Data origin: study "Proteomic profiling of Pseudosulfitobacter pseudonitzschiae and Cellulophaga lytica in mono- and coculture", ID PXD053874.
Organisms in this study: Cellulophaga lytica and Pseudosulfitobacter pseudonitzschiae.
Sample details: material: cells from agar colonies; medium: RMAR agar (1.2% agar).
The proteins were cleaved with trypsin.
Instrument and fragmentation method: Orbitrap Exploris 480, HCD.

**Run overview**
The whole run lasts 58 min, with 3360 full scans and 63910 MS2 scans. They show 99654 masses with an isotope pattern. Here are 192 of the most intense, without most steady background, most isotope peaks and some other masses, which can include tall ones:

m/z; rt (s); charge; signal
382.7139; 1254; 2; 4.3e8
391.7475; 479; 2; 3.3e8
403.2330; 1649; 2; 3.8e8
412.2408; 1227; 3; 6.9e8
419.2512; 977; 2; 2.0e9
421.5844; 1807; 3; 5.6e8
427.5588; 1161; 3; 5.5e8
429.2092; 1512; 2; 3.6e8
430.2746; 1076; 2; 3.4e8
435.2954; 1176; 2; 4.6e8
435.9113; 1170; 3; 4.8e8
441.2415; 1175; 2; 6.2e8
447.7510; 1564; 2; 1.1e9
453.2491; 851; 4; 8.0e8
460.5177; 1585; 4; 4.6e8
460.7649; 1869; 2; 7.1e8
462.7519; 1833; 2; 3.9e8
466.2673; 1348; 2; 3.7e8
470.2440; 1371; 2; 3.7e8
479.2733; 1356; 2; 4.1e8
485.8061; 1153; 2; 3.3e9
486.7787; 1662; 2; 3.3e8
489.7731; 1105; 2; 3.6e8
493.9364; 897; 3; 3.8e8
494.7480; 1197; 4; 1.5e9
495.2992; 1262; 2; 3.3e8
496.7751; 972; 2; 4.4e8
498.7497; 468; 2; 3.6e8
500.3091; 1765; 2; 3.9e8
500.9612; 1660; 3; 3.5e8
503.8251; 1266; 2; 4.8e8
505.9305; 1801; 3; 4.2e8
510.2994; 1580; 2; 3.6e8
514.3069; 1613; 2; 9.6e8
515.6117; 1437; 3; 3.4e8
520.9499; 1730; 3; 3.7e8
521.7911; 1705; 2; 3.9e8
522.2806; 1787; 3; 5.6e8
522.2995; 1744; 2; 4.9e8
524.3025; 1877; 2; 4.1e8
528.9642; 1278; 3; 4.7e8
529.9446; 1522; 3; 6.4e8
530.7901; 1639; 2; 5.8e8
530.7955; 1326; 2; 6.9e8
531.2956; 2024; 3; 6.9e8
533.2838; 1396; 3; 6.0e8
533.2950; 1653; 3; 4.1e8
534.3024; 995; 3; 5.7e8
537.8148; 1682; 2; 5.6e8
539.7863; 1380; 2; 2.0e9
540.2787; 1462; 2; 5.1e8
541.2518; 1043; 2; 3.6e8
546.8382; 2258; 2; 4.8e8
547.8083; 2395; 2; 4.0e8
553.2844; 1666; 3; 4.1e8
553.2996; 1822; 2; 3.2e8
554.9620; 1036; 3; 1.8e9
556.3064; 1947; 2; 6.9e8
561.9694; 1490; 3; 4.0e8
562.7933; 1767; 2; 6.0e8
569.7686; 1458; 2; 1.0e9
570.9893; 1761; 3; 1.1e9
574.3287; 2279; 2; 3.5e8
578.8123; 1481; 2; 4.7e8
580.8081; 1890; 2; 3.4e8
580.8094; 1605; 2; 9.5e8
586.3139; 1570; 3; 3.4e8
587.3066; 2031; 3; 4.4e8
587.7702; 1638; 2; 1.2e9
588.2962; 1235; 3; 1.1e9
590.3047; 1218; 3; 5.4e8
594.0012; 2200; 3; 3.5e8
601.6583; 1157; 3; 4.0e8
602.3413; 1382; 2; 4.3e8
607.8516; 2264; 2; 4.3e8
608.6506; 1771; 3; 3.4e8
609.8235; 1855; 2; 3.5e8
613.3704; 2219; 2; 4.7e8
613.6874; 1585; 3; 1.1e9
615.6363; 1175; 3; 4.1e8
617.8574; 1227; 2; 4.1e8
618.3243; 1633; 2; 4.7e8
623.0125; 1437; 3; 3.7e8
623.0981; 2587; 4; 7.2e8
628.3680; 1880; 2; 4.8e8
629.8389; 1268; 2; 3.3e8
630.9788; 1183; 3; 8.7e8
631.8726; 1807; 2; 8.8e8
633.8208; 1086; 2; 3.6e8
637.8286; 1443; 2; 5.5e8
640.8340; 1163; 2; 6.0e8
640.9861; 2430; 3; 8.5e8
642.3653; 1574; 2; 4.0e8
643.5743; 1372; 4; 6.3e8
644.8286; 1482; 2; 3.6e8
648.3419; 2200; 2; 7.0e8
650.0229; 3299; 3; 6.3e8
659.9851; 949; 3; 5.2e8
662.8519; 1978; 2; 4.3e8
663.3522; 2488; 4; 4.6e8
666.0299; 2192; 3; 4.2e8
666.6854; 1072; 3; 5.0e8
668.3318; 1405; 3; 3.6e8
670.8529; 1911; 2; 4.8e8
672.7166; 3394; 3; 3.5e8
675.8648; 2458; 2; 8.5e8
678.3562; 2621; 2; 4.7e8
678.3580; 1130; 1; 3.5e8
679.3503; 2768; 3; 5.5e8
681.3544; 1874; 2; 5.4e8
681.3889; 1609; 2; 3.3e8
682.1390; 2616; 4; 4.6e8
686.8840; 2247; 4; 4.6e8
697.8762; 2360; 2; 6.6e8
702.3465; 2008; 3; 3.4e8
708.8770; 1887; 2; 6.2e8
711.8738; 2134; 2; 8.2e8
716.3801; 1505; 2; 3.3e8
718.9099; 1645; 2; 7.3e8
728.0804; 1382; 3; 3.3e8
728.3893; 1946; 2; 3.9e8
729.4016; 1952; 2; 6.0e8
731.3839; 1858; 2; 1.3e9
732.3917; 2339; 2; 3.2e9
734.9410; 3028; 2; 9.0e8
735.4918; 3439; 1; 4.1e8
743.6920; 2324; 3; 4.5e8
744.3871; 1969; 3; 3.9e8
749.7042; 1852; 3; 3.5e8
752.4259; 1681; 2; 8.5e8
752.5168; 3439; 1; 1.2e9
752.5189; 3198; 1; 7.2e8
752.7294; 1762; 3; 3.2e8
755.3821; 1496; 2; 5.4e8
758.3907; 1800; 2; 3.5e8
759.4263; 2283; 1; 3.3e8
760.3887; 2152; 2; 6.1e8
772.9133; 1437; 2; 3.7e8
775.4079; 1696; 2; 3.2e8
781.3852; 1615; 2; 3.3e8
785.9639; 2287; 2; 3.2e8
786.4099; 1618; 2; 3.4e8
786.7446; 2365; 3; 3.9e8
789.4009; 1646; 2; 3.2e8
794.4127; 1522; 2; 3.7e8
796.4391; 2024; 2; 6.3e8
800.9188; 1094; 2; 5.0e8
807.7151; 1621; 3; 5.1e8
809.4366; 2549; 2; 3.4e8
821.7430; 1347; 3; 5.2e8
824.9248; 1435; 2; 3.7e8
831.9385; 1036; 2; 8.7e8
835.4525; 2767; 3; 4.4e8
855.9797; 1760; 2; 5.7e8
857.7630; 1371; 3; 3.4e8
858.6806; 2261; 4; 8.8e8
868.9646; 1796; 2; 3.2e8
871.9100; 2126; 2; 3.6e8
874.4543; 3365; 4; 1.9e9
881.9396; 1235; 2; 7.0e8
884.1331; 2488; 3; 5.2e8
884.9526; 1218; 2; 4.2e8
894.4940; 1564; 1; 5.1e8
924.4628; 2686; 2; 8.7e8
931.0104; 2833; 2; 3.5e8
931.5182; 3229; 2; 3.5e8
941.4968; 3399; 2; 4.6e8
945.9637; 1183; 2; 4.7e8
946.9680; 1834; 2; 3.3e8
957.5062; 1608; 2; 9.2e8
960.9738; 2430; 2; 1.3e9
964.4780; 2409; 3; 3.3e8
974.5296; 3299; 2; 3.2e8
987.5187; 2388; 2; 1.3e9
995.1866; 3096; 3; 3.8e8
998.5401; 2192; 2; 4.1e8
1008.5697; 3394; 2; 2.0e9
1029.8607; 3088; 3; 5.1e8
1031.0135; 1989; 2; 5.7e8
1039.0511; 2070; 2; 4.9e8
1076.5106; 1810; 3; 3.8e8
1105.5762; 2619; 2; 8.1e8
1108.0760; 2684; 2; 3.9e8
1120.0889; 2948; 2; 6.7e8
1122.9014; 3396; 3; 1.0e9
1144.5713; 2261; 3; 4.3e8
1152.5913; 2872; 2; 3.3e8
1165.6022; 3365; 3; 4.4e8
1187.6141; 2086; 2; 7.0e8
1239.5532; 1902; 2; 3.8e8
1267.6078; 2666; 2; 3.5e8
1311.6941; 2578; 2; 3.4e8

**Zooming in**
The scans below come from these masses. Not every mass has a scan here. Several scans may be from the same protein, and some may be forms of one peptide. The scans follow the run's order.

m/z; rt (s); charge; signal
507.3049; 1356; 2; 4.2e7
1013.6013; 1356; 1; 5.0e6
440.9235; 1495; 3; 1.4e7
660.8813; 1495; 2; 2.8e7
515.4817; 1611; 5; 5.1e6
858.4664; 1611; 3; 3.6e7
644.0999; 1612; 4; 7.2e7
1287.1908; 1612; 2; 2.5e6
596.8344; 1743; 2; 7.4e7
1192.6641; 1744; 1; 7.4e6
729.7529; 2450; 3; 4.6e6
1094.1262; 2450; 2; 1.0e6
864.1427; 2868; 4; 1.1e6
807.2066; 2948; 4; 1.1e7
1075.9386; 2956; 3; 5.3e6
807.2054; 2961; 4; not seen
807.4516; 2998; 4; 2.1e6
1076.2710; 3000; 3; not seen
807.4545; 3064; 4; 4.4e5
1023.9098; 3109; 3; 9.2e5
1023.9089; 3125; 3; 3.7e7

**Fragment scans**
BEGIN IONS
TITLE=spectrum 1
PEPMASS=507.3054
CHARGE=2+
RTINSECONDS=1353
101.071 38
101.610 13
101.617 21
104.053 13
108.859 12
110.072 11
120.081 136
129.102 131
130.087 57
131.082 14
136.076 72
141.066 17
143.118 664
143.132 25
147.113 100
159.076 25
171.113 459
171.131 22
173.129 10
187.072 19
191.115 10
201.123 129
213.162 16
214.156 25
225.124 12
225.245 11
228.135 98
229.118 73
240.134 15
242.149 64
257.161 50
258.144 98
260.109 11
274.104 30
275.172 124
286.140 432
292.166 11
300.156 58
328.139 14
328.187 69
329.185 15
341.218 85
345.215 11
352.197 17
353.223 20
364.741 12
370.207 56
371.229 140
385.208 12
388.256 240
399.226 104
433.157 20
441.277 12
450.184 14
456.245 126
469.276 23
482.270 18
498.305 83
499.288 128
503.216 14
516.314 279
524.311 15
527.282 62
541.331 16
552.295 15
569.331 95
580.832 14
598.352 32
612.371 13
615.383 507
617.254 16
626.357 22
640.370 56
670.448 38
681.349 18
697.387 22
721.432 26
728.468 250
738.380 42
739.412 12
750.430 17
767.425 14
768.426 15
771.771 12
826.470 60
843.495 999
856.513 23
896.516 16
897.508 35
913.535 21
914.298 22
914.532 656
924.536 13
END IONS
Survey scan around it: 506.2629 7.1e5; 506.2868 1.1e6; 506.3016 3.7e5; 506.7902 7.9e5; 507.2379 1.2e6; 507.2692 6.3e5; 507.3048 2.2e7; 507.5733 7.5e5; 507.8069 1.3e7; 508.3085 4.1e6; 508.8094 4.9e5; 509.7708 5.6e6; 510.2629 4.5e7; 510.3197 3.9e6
Marked peaks:
147.113: y1
275.172: y2
388.256: y3
516.314: y4
615.383: y5
728.468: y6
364.741: y6++
843.495: y7
914.532: y8
171.113: b2
286.140: b3
399.226: b4
626.357: b6
129.102: y1-H2O
130.087: y1-NH3
257.161: y2-H2O
371.229: y3-NH3
498.305: y4-H2O
499.288: y4-NH3
598.352: y5-NH3
826.470: y7-NH3
896.516: y8-H2O
897.508: y8-NH3
721.432: b7-H2O
143.118: a2
258.144: a3
159.076: int. AD-CO
187.072: int. AD
201.123: int. DI-CO
213.162: int. IV
214.156: int. QL-CO
228.135: int. VQ
229.118: int. DI
242.149: int. QL
300.156: int. ADI
328.187: int. DIV
341.218: int. IVQ
370.207: int. QLQ
456.245: int. DIVQ
469.276: int. VQLQ
101.071: Imm-Q
Sequence: VADIVQLQK (99%)

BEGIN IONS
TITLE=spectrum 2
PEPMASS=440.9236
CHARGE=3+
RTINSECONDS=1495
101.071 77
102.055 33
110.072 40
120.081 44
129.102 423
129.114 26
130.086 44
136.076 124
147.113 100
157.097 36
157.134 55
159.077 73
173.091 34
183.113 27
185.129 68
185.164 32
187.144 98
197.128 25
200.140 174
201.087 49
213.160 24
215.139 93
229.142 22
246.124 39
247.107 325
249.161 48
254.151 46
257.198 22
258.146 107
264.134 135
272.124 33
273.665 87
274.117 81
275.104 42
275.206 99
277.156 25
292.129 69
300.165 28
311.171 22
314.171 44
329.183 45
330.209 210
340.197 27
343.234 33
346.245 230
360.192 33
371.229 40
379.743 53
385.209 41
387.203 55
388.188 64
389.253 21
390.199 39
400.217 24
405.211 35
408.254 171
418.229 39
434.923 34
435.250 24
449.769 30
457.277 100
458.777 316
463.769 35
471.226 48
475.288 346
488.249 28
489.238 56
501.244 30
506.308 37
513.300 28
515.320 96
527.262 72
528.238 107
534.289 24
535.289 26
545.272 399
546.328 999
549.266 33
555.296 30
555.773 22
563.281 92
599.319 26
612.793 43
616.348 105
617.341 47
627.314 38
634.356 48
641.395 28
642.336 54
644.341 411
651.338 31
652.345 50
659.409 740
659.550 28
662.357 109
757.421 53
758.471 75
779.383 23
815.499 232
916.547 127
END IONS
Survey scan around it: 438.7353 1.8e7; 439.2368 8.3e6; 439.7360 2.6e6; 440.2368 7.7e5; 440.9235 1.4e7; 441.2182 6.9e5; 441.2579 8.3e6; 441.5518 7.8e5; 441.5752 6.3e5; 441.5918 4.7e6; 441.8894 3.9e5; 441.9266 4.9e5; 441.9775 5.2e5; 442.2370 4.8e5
Marked peaks:
147.113: y1
275.206: y2
346.245: y3
475.288: y4
546.328: y5
273.665: y5++
659.409: y6
330.209: y6++
758.471: y7
379.743: y7++
815.499: y8
408.254: y8++
916.547: y9
458.777: y9++
515.320: y10++
292.129: b2
405.211: b3
563.281: b5
662.357: b6
129.102: y1-H2O
130.086: y1-NH3
257.198: y2-H2O
457.277: y4-H2O
229.142: y4-H2O++
641.395: y6-H2O
371.229: y7-NH3++
449.769: y9-H2O++
274.117: b2-H2O
275.104: b2-NH3
387.203: b3-H2O
388.188: b3-NH3
488.249: b4-H2O
489.238: b4-NH3
545.272: b5-H2O
644.341: b6-H2O
757.421: b7-H2O
101.071: a1
264.134: a2
535.289: a5
634.356: a6
434.923: prec-H2O+++
435.250: prec-NH3+++
157.097: int. GV
157.134: int. LA-CO
159.077: int. TG
173.091: int. AE-CO
185.129: int. LA
185.164: int. VL-CO
187.144: int. LT-CO
197.128: int. LT-H2O
200.140: int. AK
201.087: int. AE
213.160: int. VL
215.139: int. LT
249.161: int. YL-CO
258.146: int. TGV
272.124: int. AEA
277.156: int. YL
311.171: int. EAK-H2O
314.171: int. LAE
329.183: int. EAK
385.209: int. LAEA
400.217: int. AEAK
102.055: Imm-E
136.076: Imm-Y
Sequence: QYLTGVLAEAKK (99%)

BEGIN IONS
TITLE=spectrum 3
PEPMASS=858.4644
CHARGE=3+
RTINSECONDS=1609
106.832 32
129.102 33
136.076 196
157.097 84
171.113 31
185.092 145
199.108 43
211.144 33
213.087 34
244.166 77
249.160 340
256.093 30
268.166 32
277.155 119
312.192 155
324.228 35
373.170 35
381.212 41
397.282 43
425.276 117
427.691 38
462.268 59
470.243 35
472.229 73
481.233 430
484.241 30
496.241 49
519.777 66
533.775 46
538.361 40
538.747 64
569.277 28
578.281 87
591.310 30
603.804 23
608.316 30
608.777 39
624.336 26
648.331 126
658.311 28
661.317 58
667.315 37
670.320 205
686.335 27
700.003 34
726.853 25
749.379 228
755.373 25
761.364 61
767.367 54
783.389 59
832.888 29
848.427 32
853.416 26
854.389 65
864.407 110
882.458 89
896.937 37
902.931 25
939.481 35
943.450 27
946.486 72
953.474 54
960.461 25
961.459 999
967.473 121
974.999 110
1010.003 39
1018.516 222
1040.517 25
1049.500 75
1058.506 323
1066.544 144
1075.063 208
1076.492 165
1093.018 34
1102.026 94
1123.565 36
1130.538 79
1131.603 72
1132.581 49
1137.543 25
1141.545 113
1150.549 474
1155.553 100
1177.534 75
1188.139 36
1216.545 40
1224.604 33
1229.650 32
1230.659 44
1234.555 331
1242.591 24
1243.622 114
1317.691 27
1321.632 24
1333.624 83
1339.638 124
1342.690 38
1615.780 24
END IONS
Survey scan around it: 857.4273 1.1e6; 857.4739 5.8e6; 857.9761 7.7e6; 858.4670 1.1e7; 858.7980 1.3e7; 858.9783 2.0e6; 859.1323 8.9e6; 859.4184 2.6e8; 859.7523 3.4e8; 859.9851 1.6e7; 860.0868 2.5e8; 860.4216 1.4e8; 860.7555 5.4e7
Marked peaks:
244.166: y2
848.427: y14++
946.486: y16++
974.999: y17++
1018.516: y18++
1075.063: y19++
1131.603: y20++
1188.139: y21++
199.108: b2
312.192: b3
425.276: b4
538.361: b5
129.102: y1-H2O
1010.003: y18-NH3++
1066.544: y19-NH3++
171.113: a2
397.282: a4
Sequence: TPLIISGPVPEGDRHEFNELKPK (90%)
Likely co-fragmented peptide: YLPSPVDKDDIVGTDPDTGESVTR (3+), giving b2 277.155, y4 462.268, y5 591.310, y6 648.331, y7 749.379, y8 864.407, y9 961.459, y10 1076.492, b10 1130.538, y11 1177.534, y12 1234.555, b11 1243.622, y13 1333.624, b12 1342.690, b15 1615.780

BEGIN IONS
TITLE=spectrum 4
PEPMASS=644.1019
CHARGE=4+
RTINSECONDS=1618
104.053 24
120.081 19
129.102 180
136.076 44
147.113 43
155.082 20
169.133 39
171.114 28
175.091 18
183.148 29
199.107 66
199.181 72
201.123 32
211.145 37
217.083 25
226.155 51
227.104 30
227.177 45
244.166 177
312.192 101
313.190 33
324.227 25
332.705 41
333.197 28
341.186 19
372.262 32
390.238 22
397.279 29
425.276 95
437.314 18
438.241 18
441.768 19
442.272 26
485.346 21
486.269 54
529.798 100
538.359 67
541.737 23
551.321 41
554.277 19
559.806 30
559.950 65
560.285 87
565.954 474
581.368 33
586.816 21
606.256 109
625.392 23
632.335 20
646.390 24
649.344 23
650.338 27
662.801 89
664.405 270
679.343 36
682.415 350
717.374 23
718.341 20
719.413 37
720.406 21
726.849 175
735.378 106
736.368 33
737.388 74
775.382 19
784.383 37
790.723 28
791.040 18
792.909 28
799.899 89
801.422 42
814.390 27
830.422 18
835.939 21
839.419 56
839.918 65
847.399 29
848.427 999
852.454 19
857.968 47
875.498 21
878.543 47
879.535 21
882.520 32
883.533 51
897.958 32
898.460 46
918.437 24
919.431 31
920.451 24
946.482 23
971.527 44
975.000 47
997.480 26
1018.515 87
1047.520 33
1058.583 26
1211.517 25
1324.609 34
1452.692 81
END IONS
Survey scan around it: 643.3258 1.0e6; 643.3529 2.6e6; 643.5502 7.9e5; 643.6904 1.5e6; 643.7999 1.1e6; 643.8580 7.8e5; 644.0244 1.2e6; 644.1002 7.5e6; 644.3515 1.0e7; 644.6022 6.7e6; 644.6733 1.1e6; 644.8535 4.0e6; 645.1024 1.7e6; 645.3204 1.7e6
Same neutral mass as scan 3, at another charge and at about the same time. Shared peaks include that scan's b3, b4, b5, y2, y14++, y16++, y17++ and y18++.
Marked peaks:
147.113: y1
244.166: y2
372.262: y3
485.346: y4
875.498: y7
735.378: y12++
799.899: y13++
848.427: y14++
565.954: y14+++
897.958: y15++
946.482: y16++
975.000: y17++
650.338: y17+++
1018.515: y18++
679.343: y18+++
199.107: b2
312.192: b3
425.276: b4
538.359: b5
625.392: b6
682.415: b7
878.543: b9
129.102: y1-H2O
226.155: y2-H2O
839.419: y14-H2O++
839.918: y14-NH3++
664.405: b7-H2O
171.114: a2
397.279: a4
155.082: int. GP
183.148: int. PL-CO
199.181: int. LI-CO
201.123: int. IS
211.145: int. PL
227.104: int. PE
227.177: int. LI
324.227: int. PLI
437.314: int. PLII
581.368: int. PLIISG
120.081: Imm-F
898.460: y15++ M+1
Sequence: TPLIISGPVPEGDRHEFNELKPK (99%)

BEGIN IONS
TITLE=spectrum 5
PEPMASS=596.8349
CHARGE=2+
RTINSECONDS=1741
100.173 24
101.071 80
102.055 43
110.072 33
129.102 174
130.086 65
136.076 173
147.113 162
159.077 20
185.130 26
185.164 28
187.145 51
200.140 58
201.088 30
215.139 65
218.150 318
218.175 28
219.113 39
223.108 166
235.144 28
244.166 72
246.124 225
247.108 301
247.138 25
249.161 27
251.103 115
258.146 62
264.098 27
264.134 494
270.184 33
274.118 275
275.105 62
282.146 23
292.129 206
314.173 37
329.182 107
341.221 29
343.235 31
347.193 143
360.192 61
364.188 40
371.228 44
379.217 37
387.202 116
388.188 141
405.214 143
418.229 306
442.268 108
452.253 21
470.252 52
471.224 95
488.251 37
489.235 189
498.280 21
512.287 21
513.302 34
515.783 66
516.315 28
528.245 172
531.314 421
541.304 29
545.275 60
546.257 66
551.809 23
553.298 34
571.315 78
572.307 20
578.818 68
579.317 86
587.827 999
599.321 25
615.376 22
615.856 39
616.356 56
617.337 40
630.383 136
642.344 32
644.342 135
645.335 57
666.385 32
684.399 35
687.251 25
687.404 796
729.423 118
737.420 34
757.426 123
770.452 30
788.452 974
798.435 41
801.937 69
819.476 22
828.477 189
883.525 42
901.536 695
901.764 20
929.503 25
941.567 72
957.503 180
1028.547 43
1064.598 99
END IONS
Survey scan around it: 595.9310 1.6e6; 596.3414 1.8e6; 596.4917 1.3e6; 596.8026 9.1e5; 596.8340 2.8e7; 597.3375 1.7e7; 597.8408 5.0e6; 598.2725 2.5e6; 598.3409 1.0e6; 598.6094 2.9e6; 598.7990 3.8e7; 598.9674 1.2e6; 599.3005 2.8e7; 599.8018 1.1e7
Against scan 2, the neutral mass is about 128.09 Da lighter. The peaks in common include scan 2's b2, b3 and y1. Moved by the same mass: that scan's y3 to 218.150 (y2 here), y4 to 347.193 (y3 here), y5 to 418.229 (y4 here), y6 to 531.314 (y5 here), y7 to 630.383 (y6 here).
Marked peaks:
147.113: y1
218.150: y2
347.193: y3
418.229: y4
531.314: y5
630.383: y6
687.404: y7
788.452: y8
901.536: y9
1064.598: y10
292.129: b2
405.214: b3
129.102: y1-H2O
130.086: y1-NH3
200.140: y2-H2O
329.182: y3-H2O
513.302: y5-H2O
883.525: y9-H2O
442.268: y9-H2O++
274.118: b2-H2O
275.105: b2-NH3
387.202: b3-H2O
388.188: b3-NH3
488.251: b4-H2O
489.235: b4-NH3
545.275: b5-H2O
546.257: b5-NH3
644.342: b6-H2O
757.426: b7-H2O
957.503: b9-H2O
1028.547: b10-H2O
101.071: a1
264.134: a2
587.827: prec-H2O++
159.077: int. TG
185.130: int. LA
187.145: int. LT-CO
201.088: int. AE
215.139: int. LT
258.146: int. TGV
314.173: int. LAE
341.221: int. GVLA
371.228: int. LTGV
102.055: Imm-E
136.076: Imm-Y
Sequence: QYLTGVLAEAK (99%)

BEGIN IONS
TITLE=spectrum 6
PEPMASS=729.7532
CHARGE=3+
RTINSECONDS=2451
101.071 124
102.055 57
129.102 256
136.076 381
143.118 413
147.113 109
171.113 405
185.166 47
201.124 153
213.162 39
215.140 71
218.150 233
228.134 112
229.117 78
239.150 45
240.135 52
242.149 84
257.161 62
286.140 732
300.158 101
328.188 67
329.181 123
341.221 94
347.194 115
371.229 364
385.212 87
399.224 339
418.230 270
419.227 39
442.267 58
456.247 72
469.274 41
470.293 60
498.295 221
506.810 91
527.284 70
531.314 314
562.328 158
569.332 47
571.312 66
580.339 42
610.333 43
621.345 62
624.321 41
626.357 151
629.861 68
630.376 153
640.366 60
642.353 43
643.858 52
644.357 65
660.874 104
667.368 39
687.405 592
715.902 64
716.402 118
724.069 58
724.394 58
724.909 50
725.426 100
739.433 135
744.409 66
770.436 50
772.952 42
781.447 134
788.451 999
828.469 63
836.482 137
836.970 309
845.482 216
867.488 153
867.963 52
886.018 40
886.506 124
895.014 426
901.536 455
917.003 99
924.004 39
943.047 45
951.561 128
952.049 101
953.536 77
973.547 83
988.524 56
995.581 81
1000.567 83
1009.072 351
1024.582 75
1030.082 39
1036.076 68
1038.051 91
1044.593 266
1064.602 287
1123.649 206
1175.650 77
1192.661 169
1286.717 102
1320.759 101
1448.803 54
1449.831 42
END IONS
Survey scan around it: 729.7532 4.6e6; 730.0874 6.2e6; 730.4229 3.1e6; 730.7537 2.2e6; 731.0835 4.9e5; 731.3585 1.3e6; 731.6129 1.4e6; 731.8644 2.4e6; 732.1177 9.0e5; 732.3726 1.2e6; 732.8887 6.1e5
Compared with scan 5, this peptide measures about 994.58 Da heavier. The peaks in common include scan 5's y3, y4, y5, y6, y7, y8, y9 and y10. Shifted by that mass: scan 5's b2 to 1286.717 (b11 here).
Marked peaks:
147.113: y1
218.150: y2
347.194: y3
418.230: y4
531.314: y5
630.376: y6
687.405: y7
788.451: y8
901.536: y9
1064.602: y10
1192.661: y11
1320.759: y12
660.874: y12++
1448.803: y13
724.909: y13++
781.447: y14++
845.482: y15++
895.014: y16++
951.561: y17++
1009.072: y18++
1044.593: y19++
171.113: b2
286.140: b3
399.224: b4
498.295: b5
626.357: b6
739.433: b7
867.488: b8
995.581: b9
1123.649: b10
562.328: b10++
1286.717: b11
643.858: b11++
129.102: y1-H2O
201.124: y2-NH3
329.181: y3-H2O
770.436: y8-H2O
442.267: y9-H2O++
715.902: y13-H2O++
716.402: y13-NH3++
836.482: y15-H2O++
836.970: y15-NH3++
886.018: y16-H2O++
886.506: y16-NH3++
943.047: y17-NH3++
1000.567: y18-NH3++
1036.076: y19-NH3++
143.118: a2
371.229: a4
724.069: prec-NH3+++
185.166: int. IV-CO
213.162: int. IV
215.140: int. LT
228.134: int. VQ
229.117: int. DI
242.149: int. QL
257.161: int. QK
300.158: int. ADI
328.188: int. DIV
341.221: int. IVQ
456.247: int. DIVQ
469.274: int. VQLQ
101.071: Imm-Q
102.055: Imm-E
136.076: Imm-Y
644.357: b11++ M+1
Sequence: VADIVQLQKQYLTGVLAEAK (99%)

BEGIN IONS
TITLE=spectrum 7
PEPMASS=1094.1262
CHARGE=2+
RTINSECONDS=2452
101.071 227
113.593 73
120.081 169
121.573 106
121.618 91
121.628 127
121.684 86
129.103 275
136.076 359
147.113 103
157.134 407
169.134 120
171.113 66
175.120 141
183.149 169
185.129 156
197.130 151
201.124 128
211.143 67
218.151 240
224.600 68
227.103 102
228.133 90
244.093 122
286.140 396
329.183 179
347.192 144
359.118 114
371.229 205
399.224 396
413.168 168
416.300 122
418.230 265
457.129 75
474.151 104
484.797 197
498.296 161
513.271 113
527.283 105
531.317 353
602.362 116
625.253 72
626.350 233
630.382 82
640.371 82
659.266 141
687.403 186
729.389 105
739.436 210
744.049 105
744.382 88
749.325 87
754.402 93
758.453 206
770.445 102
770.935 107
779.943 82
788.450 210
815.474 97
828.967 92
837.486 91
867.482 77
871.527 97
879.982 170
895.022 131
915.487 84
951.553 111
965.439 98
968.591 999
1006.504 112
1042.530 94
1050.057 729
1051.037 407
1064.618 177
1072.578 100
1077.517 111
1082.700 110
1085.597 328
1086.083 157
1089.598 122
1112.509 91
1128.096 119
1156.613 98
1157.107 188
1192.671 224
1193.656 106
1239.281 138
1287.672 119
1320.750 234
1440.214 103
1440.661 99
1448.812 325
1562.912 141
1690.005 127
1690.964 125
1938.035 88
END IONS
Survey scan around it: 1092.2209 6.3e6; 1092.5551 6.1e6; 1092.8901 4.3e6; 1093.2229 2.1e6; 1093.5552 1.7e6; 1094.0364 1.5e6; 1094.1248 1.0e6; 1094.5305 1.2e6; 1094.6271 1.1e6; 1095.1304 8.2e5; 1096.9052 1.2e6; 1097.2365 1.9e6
Same neutral mass as scan 6, in a different charge state and at about the same time. Recurring here: that scan's y7, y8, y10, y11, y12, y13, y16++ and y17++.
Marked peaks:
147.113: y1
218.151: y2
347.192: y3
418.230: y4
531.317: y5
630.382: y6
687.403: y7
788.450: y8
1064.618: y10
1192.671: y11
1320.750: y12
1448.812: y13
895.022: y16++
951.553: y17++
171.113: b2
286.140: b3
399.224: b4
498.296: b5
626.350: b6
739.436: b7
867.482: b8
828.967: b15++
129.103: y1-H2O
201.124: y2-NH3
329.183: y3-H2O
770.445: y8-H2O
770.935: b14-NH3++
371.229: a4
1085.597: prec-NH3++
101.071: Imm-Q
136.076: Imm-Y
Sequence: VADIVQLQKQYLTGVLAEAK (99%)

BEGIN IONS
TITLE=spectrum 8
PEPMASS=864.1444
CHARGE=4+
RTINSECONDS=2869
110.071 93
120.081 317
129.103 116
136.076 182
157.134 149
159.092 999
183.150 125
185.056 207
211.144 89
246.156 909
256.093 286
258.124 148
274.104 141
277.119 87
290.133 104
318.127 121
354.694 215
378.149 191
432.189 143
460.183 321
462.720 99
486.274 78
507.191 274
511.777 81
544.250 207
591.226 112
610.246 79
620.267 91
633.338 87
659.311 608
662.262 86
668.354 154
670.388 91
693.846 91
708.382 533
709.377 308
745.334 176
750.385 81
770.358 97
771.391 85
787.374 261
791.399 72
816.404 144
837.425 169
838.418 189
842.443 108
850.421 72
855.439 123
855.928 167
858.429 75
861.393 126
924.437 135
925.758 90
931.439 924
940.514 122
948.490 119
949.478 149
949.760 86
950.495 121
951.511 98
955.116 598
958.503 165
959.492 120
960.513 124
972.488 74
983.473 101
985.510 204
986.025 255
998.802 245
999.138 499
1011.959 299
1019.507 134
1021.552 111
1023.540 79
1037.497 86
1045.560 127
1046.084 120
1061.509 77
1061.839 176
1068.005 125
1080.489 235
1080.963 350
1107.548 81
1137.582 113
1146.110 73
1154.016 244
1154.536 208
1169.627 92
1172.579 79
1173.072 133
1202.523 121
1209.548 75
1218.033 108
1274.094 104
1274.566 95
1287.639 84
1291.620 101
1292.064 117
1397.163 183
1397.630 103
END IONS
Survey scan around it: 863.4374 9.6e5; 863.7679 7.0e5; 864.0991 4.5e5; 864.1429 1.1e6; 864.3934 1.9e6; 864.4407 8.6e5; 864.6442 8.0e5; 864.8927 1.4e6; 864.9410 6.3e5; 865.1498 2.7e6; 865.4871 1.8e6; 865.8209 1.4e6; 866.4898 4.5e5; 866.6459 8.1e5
Marked peaks:
246.156: y2
659.311: y6
787.374: y7
924.437: y8
462.720: y8++
544.250: y9++
1202.523: y10
745.334: y12++
1011.959: y17++
1080.489: y18++
1154.016: y19++
1218.033: y20++
861.393: y21+++
931.439: y23+++
955.116: y24+++
998.802: y25+++
274.104: b3
460.183: b4
591.226: b5
662.262: b6
770.358: y7-NH3
1209.548: y20-NH3++
185.056: b2-H2O
256.093: b3-H2O
432.189: a4
183.150: int. PI-CO
211.144: int. PI
258.124: int. AW
290.133: int. WM-CO
318.127: int. WM
486.274: int. PIFQ
633.338: int. PIFQF
110.071: Imm-H
120.081: Imm-F
136.076: Imm-Y
159.092: Imm-W
999.138: y25+++ M+1
Sequence: DSAWMAPIFQFHGFTIDC[+71.0371]IDYHQPNSDAR (90%)

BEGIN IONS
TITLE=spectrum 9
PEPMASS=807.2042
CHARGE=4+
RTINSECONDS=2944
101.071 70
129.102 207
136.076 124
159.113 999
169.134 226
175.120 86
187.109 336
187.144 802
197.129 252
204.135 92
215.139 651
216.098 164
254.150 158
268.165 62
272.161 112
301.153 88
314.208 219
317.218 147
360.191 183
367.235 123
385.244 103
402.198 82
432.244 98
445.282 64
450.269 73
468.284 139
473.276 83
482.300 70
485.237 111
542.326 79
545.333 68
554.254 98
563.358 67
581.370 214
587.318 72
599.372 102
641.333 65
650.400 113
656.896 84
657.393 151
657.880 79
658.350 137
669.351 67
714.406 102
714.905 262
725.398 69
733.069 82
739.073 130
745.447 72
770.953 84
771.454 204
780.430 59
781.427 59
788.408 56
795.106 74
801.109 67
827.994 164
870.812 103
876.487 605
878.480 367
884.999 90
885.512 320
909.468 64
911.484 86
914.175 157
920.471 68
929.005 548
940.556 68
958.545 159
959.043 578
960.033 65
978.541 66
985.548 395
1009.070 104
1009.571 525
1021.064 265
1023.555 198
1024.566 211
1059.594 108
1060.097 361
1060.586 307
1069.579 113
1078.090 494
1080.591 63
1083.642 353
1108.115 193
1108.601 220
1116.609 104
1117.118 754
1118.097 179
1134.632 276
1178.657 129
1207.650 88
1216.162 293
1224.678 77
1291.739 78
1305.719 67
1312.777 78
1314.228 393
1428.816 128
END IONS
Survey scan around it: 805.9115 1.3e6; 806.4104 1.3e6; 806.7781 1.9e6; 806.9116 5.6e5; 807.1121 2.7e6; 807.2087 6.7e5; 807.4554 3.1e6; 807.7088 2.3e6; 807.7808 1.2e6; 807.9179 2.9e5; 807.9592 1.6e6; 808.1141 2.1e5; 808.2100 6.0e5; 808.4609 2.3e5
Marked peaks:
175.120: y1
650.400: y5
978.541: y8
1178.657: y10
1291.739: y11
1428.816: y12
714.905: y12++
878.480: y16++
929.005: y17++
985.548: y18++
1021.064: y19++
1078.090: y20++
1134.632: y21++
1216.162: y22++
1314.228: y24++
876.487: y24+++
914.175: y25+++
215.139: b2
314.208: b3
385.244: b4
599.372: b6
1069.579: y20-NH3++
1207.650: y22-NH3++
1305.719: y24-NH3++
197.129: b2-H2O
367.235: b4-H2O
468.284: b5-H2O
581.370: b6-H2O
940.556: b9-H2O
959.043: b19-H2O++
187.144: a2
254.150: int. VAT-H2O
272.161: int. VAT
360.191: int. PVY
473.276: int. LPVY
587.318: int. PVYLN
136.076: Imm-Y
Sequence: TLVATLPVYLNALTGNGVHLVTVNDYLAKR (99%)
Likely co-fragmented peptide: SVNTTFDLLDTKPLQSIIDLGK (3+), giving b2 187.109, y2 204.135, b3 301.153, y3 317.218, b4 402.198, y4 432.244, y5 545.333, y7 745.447, y10 1083.642

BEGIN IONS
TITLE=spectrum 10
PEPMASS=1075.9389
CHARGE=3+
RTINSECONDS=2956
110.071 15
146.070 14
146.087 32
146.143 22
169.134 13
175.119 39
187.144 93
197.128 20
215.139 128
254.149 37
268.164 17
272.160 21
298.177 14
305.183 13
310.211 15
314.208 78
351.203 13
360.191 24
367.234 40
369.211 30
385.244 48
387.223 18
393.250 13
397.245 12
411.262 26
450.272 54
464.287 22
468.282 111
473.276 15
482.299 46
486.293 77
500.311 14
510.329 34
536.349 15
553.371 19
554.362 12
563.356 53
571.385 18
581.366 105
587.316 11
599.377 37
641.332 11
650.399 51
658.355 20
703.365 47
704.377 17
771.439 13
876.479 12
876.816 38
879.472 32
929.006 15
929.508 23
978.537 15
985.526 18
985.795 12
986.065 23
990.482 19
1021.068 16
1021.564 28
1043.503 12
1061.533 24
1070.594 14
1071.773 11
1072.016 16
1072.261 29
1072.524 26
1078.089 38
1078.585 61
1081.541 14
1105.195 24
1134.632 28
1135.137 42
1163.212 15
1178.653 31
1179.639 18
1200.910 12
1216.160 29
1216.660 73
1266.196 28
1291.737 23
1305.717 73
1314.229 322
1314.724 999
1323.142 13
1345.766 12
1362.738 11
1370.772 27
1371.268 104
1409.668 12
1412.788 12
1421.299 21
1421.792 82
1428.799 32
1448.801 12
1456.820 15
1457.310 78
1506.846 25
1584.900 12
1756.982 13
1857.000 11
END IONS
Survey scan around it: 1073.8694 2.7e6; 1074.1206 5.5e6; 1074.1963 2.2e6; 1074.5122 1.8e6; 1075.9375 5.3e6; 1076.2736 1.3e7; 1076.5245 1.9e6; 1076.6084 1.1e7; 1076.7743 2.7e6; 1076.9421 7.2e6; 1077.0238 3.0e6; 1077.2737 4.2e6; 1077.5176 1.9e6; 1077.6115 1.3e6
Same neutral mass as scan 9, in a different charge state and at about the same time. Shared peaks include scan 9's y11, y12, y17++, y19++, y20++, y21++, y22++ and y24++.
Marked peaks:
175.119: y1
650.399: y5
879.472: y7
978.537: y8
1178.653: y10
1291.737: y11
1428.799: y12
1584.900: y14
1857.000: y17
929.006: y17++
1021.068: y19++
1078.089: y20++
1134.632: y21++
1216.160: y22++
1314.229: y24++
1370.772: y25++
1421.299: y26++
1456.820: y27++
215.139: b2
314.208: b3
385.244: b4
486.293: b5
599.377: b6
1305.717: y24-NH3++
1412.788: y26-NH3++
197.128: b2-H2O
367.234: b4-H2O
468.282: b5-H2O
581.366: b6-H2O
187.144: a2
571.385: a6
254.149: int. VAT-H2O
272.160: int. VAT
310.211: int. LPV
360.191: int. PVY
411.262: int. TLPV
473.276: int. LPVY
587.316: int. PVYLN
658.355: int. PVYLNA
110.071: Imm-H
929.508: y17++ M+1
1021.564: y19++ M+1
1078.585: y20++ M+1
1135.137: y21++ M+1
1216.660: y22++ M+1
Sequence: TLVATLPVYLNALTGNGVHLVTVNDYLAKR (99%)

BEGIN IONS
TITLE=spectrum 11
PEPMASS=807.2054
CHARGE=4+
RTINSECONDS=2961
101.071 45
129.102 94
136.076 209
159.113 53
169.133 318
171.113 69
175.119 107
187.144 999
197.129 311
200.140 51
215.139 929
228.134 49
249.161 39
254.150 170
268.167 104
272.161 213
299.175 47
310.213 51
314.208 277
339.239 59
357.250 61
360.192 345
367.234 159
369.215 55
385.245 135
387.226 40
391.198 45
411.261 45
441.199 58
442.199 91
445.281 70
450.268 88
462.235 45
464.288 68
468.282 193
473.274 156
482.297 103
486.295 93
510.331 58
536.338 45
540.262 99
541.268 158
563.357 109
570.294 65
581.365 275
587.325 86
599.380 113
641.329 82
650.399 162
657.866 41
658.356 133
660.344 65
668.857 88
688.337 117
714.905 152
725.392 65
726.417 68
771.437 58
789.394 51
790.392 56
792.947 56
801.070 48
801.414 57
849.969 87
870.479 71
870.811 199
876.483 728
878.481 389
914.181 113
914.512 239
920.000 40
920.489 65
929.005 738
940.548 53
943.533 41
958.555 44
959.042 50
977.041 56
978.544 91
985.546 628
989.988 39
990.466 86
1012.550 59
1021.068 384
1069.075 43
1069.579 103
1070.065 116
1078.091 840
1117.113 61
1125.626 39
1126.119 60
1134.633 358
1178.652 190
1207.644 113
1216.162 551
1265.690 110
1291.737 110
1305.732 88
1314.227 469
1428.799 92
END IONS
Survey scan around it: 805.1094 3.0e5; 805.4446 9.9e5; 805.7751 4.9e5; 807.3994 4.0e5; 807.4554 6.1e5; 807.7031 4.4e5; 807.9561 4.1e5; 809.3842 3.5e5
The same neutral mass as scan 10, in a different charge state and at about the same time. Shared peaks include scan 10's y11, y12, y17++, y19++, y20++, y21++, y22++ and y24++.
Marked peaks:
175.119: y1
650.399: y5
978.544: y8
1178.652: y10
1291.737: y11
1428.799: y12
714.905: y12++
792.947: y14++
849.969: y15++
878.481: y16++
929.005: y17++
985.546: y18++
1021.068: y19++
1078.091: y20++
1134.633: y21++
1216.162: y22++
1265.690: y23++
1314.227: y24++
876.483: y24+++
914.181: y25+++
215.139: b2
314.208: b3
385.245: b4
486.295: b5
599.380: b6
958.555: b9
920.000: y17-H2O++
920.489: y17-NH3++
977.041: y18-NH3++
1012.550: y19-NH3++
1069.075: y20-H2O++
1069.579: y20-NH3++
1125.626: y21-H2O++
1126.119: y21-NH3++
1207.644: y22-NH3++
197.129: b2-H2O
367.234: b4-H2O
468.282: b5-H2O
581.365: b6-H2O
940.548: b9-H2O
959.042: b19-H2O++
187.144: a2
357.250: a4
171.113: int. VA
200.140: int. AK
228.134: int. LN
254.150: int. VAT-H2O
272.161: int. VAT
299.175: int. LNA
310.213: int. LPV
360.192: int. PVY
391.198: int. YLN
411.261: int. TLPV
462.235: int. YLNA
473.274: int. LPVY
658.356: int. PVYLNA
136.076: Imm-Y
914.512: y25+++ M+1
Sequence: TLVATLPVYLNALTGNGVHLVTVNDYLAKR (99%)

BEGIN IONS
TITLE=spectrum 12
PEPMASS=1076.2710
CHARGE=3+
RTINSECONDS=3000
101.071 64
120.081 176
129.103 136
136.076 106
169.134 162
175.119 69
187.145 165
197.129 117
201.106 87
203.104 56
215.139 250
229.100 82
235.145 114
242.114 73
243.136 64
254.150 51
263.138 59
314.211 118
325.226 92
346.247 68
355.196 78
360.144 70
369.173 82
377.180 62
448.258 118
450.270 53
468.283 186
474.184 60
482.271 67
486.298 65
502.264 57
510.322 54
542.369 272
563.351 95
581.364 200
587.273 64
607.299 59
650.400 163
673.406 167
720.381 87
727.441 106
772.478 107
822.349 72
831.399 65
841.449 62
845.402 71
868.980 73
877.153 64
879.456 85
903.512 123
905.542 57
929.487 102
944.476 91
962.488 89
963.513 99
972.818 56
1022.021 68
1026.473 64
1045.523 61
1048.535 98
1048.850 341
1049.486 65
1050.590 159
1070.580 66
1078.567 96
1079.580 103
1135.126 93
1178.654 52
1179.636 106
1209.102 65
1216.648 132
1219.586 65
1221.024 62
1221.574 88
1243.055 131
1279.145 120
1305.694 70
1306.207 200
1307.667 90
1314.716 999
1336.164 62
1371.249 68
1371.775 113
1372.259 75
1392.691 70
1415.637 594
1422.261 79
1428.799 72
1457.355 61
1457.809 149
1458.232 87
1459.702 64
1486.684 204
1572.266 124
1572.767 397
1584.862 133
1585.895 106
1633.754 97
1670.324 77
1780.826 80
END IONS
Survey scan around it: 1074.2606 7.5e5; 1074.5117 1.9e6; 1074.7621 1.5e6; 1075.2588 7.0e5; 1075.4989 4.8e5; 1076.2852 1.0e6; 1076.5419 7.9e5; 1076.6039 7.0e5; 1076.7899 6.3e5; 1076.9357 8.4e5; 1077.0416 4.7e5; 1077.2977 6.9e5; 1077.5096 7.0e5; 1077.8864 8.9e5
Compared with scan 10, the neutral mass is about 1.00 Da heavier. The peaks in common include that scan's b2, b3, b5, y1, y5, y7, y10 and y12. Moved by the same mass, divided by the ion's charge: that scan's y17++ to 929.487, y20++ to 1078.567, y21++ to 1135.126, y22++ to 1216.648, y24++ to 1314.716.
Marked peaks:
175.119: y1
650.400: y5
879.456: y7
1079.580: y9
1178.654: y10
1428.799: y12
1584.862: y14
929.487: y17++
1078.567: y20++
1135.126: y21++
1216.648: y22++
1314.716: y24++
1371.249: y25++
215.139: b2
314.211: b3
486.298: b5
841.449: y15-H2O++
1305.694: y24-H2O++
1306.207: y24-NH3++
197.129: b2-H2O
468.283: b5-H2O
581.364: b6-H2O
187.145: a2
1070.580: prec-NH3+++
136.076: Imm-Y
Sequence: TLVATLPVYLNALTGN[Deamidated]GVHLVTVNDYLAKR (90%)

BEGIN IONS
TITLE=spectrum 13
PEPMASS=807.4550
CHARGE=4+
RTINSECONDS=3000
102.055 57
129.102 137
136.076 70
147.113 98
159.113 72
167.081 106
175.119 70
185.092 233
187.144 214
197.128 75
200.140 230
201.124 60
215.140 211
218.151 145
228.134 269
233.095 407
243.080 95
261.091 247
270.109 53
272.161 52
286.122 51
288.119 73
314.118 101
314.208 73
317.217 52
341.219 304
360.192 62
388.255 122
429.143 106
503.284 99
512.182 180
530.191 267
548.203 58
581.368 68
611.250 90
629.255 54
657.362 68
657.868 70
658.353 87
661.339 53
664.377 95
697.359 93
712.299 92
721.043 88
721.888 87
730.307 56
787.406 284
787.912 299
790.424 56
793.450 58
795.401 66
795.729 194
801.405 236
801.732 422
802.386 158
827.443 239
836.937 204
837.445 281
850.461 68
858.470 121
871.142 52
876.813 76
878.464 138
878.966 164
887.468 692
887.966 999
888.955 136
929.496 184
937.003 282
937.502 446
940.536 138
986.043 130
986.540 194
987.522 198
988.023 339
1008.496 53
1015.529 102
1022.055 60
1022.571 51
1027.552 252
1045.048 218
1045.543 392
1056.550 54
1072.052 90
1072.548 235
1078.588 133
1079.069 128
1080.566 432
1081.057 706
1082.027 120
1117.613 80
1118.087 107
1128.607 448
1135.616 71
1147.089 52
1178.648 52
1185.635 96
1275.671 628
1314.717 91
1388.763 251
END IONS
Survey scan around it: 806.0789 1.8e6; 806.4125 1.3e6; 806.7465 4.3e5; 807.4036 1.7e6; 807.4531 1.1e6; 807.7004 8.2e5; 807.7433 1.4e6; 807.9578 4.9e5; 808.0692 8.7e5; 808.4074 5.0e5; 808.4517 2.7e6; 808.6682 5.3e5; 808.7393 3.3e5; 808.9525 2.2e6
The same neutral mass as scan 12, in a different charge state and at about the same time. A modification may sit on another residue here, which would move the fragments between the two sites. Shared peaks include that scan's b2, b3, y1, y17++, y20++ and y24++.
Marked peaks:
175.119: y1
1080.566: y9
793.450: y14++
850.461: y15++
878.966: y16++
929.496: y17++
986.043: y18++
1078.588: y20++
1314.717: y24++
876.813: y24+++
215.140: b2
314.208: b3
197.128: b2-H2O
581.368: b6-H2O
187.144: a2
136.076: Imm-Y
986.540: y18++ M+1
Sequence: TLVATLPVYLNALTGNGVHLVTVN[Deamidated]DYLAKR (70%) or TLVATLPVYLNALTGN[Deamidated]GVHLVTVNDYLAKR (5%)

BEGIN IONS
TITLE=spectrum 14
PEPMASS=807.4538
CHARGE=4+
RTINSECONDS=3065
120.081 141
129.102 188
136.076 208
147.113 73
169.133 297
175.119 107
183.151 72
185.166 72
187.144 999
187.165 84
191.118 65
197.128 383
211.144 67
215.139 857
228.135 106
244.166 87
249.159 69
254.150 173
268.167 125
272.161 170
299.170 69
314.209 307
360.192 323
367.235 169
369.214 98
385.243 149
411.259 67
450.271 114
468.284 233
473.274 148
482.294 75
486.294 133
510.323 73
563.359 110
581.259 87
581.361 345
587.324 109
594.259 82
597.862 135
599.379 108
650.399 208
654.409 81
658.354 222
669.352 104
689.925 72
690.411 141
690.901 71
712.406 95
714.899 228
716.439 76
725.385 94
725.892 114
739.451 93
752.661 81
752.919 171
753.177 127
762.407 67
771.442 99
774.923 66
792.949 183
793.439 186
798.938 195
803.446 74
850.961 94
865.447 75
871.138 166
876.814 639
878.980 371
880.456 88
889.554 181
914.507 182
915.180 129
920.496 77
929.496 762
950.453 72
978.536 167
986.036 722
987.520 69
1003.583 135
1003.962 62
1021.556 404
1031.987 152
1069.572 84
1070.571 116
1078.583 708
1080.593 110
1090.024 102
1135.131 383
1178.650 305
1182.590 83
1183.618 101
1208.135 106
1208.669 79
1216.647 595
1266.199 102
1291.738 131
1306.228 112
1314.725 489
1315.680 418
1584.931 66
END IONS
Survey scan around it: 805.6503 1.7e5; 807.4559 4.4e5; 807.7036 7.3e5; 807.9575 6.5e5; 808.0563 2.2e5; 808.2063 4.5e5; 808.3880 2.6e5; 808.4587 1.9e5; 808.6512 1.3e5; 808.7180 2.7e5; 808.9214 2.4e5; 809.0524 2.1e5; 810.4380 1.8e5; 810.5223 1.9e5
The same neutral mass as scan 12, at another charge. Recurring here: that scan's y1, y5, y10, y17++, y20++, y21++, y22++ and y24++.
Marked peaks:
175.119: y1
244.166: y4++
650.399: y5
978.536: y8
1178.650: y10
1291.738: y11
714.899: y12++
792.949: y14++
878.980: y16++
929.496: y17++
986.036: y18++
1021.556: y19++
1078.583: y20++
1135.131: y21++
1216.647: y22++
1266.199: y23++
1314.725: y24++
876.814: y24+++
914.507: y25+++
215.139: b2
314.209: b3
385.243: b4
486.294: b5
599.379: b6
920.496: y17-H2O++
1069.572: y20-H2O++
1208.135: y22-NH3++
197.128: b2-H2O
367.235: b4-H2O
468.284: b5-H2O
581.361: b6-H2O
187.144: a2
183.151: int. LP-CO
211.144: int. LP
228.135: int. LN
254.150: int. VAT-H2O
272.161: int. VAT
299.170: int. LNA
360.192: int. PVY
411.259: int. TLPV
473.274: int. LPVY
587.324: int. PVYLN
658.354: int. PVYLNA
136.076: Imm-Y
Sequence: TLVATLPVYLNALTGN[Deamidated]GVHLVTVNDYLAKR (95%)

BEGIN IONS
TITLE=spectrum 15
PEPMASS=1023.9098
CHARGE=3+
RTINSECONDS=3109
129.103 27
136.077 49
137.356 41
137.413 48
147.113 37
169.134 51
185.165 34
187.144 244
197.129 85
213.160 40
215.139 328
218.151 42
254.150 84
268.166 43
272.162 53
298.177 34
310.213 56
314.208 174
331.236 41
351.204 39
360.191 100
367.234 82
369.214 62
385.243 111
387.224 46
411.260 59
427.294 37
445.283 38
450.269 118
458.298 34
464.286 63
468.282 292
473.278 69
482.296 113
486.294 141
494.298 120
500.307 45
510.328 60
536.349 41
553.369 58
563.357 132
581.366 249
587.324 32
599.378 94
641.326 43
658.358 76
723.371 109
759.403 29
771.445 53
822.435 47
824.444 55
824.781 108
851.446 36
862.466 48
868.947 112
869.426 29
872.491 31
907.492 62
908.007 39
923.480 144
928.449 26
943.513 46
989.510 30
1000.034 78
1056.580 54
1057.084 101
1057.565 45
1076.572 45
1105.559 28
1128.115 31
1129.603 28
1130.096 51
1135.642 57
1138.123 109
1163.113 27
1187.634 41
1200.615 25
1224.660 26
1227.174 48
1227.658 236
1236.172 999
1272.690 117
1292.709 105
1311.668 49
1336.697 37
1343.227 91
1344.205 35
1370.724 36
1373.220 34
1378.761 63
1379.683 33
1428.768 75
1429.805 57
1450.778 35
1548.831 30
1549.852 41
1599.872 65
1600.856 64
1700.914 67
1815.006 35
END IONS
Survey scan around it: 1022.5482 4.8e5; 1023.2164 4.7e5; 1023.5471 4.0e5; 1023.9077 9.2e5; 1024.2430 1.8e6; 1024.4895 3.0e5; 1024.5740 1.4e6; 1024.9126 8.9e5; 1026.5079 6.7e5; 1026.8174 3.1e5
Compared with scan 9, the neutral mass is about 156.08 Da lighter. Shared peaks include that scan's b2, b3, b4 and b6. Moved by the same mass, divided by the ion's charge: scan 9's y11 to 1135.642 (y10 here), y18++ to 907.492 (y17++ here), y20++ to 1000.034 (y19++ here), y21++ to 1056.580 (y20++ here), y22++ to 1138.123 (y21++ here).
Marked peaks:
147.113: y1
218.151: y2
331.236: y3
494.298: y4
723.371: y6
822.435: y7
923.480: y8
1135.642: y10
1272.690: y11
1428.768: y13
1599.872: y15
1700.914: y16
907.492: y17++
1000.034: y19++
1056.580: y20++
1138.123: y21++
1187.634: y22++
1236.172: y23++
1292.709: y24++
1343.227: y25++
1378.761: y26++
215.139: b2
314.208: b3
385.243: b4
486.294: b5
599.378: b6
129.103: y1-H2O
1129.603: y21-NH3++
1227.174: y23-H2O++
1227.658: y23-NH3++
197.129: b2-H2O
367.234: b4-H2O
468.282: b5-H2O
581.366: b6-H2O
187.144: a2
458.298: a5
185.165: int. LV-CO
213.160: int. LV
254.150: int. VAT-H2O
272.162: int. VAT
310.213: int. LPV
360.191: int. PVY
411.260: int. TLPV
473.278: int. LPVY
587.324: int. PVYLN
658.358: int. PVYLNA
136.077: Imm-Y
1057.084: y20++ M+1
1130.096: y21-NH3++ M+1
Sequence: TLVATLPVYLNALTGNGVHLVTVNDYLAK (99%)

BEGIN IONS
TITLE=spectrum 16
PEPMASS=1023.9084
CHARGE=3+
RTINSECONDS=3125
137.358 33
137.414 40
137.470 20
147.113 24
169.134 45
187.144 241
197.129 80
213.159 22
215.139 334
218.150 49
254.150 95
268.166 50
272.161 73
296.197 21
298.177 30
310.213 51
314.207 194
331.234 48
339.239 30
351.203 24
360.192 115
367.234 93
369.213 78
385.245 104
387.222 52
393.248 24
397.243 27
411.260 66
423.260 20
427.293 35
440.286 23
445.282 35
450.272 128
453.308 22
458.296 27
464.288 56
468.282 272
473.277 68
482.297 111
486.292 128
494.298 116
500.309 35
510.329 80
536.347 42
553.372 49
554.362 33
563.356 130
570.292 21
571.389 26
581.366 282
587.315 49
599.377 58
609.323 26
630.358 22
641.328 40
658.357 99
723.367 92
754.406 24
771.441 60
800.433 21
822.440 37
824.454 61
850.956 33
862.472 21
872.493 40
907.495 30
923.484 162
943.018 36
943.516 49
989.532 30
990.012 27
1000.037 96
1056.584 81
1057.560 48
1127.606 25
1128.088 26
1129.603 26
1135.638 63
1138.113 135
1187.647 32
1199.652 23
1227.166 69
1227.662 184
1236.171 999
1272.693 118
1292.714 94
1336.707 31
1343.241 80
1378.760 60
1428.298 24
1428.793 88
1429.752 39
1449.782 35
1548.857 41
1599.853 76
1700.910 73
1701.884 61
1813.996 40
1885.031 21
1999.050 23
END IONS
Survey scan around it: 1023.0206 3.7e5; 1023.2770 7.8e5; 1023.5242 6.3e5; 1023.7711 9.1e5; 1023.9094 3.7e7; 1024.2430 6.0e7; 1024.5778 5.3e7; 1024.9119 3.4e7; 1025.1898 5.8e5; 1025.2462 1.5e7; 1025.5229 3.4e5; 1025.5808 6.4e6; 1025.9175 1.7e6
Same precursor as scan 15 and at about the same time. Shared peaks include that scan's y19++, y20++, y21++, y22++, y23++, y24++, y25++ and y26++.
Marked peaks:
147.113: y1
218.150: y2
331.234: y3
494.298: y4
609.323: y5
723.367: y6
822.440: y7
923.484: y8
1135.638: y10
1272.693: y11
1428.793: y13
1599.853: y15
800.433: y15++
1700.910: y16
850.956: y16++
1813.996: y17
907.495: y17++
1885.031: y18
943.018: y18++
1999.050: y19
1000.037: y19++
1056.584: y20++
1138.113: y21++
1187.647: y22++
1236.171: y23++
1292.714: y24++
1343.241: y25++
1378.760: y26++
1428.298: y27++
215.139: b2
314.207: b3
385.245: b4
486.292: b5
599.377: b6
1129.603: y21-NH3++
1227.166: y23-H2O++
1227.662: y23-NH3++
197.129: b2-H2O
296.197: b3-H2O
367.234: b4-H2O
468.282: b5-H2O
581.366: b6-H2O
187.144: a2
458.296: a5
213.159: int. LV
254.150: int. VAT-H2O
272.161: int. VAT
310.213: int. LPV
360.192: int. PVY
411.260: int. TLPV
473.277: int. LPVY
658.357: int. PVYLNA
943.516: y18++ M+1
Sequence: TLVATLPVYLNALTGNGVHLVTVNDYLAK (99%)

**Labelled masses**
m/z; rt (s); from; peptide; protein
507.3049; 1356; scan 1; VADIVQLQK; secA
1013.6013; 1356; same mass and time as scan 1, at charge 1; VADIVQLQK; secA
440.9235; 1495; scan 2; QYLTGVLAEAKK; secA
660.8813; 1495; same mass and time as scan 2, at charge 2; QYLTGVLAEAKK; secA
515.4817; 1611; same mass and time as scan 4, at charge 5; TPLIISGPVPEGDRHEFNELKPK; secA
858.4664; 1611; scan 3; TPLIISGPVPEGDRHEFNELKPK; secA
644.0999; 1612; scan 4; TPLIISGPVPEGDRHEFNELKPK; secA
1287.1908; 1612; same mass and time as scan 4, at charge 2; TPLIISGPVPEGDRHEFNELKPK; secA
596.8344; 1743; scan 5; QYLTGVLAEAK; secA
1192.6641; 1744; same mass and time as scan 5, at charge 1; QYLTGVLAEAK; secA
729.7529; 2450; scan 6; VADIVQLQKQYLTGVLAEAK; secA
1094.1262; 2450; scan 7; VADIVQLQKQYLTGVLAEAK; secA
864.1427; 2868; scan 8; DSAWMAPIFQFHGFTIDC[+71.0371]IDYHQPNSDAR; secA
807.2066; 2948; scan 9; TLVATLPVYLNALTGNGVHLVTVNDYLAKR; secA
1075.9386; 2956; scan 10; TLVATLPVYLNALTGNGVHLVTVNDYLAKR; secA
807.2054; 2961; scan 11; TLVATLPVYLNALTGNGVHLVTVNDYLAKR; secA
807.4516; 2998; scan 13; TLVATLPVYLNALTGNGVHLVTVN[Deamidated]DYLAKR (uncertain); secA, if the peptide is right
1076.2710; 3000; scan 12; TLVATLPVYLNALTGN[Deamidated]GVHLVTVNDYLAKR; secA
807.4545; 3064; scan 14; TLVATLPVYLNALTGN[Deamidated]GVHLVTVNDYLAKR; secA
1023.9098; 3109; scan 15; TLVATLPVYLNALTGNGVHLVTVNDYLAK; secA
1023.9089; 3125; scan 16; TLVATLPVYLNALTGNGVHLVTVNDYLAK; secA

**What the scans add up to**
- Scans 1, 2, 3, 4, 5, 6, 7, 8, 9, 10, 11, 12, 14, 15 and 16: 8 peptides of Protein translocase subunit SecA (secA, F0RFD6). These scans cover residues 199-257 and 312-355 of its 1120 residues. Scan 13 may belong here too.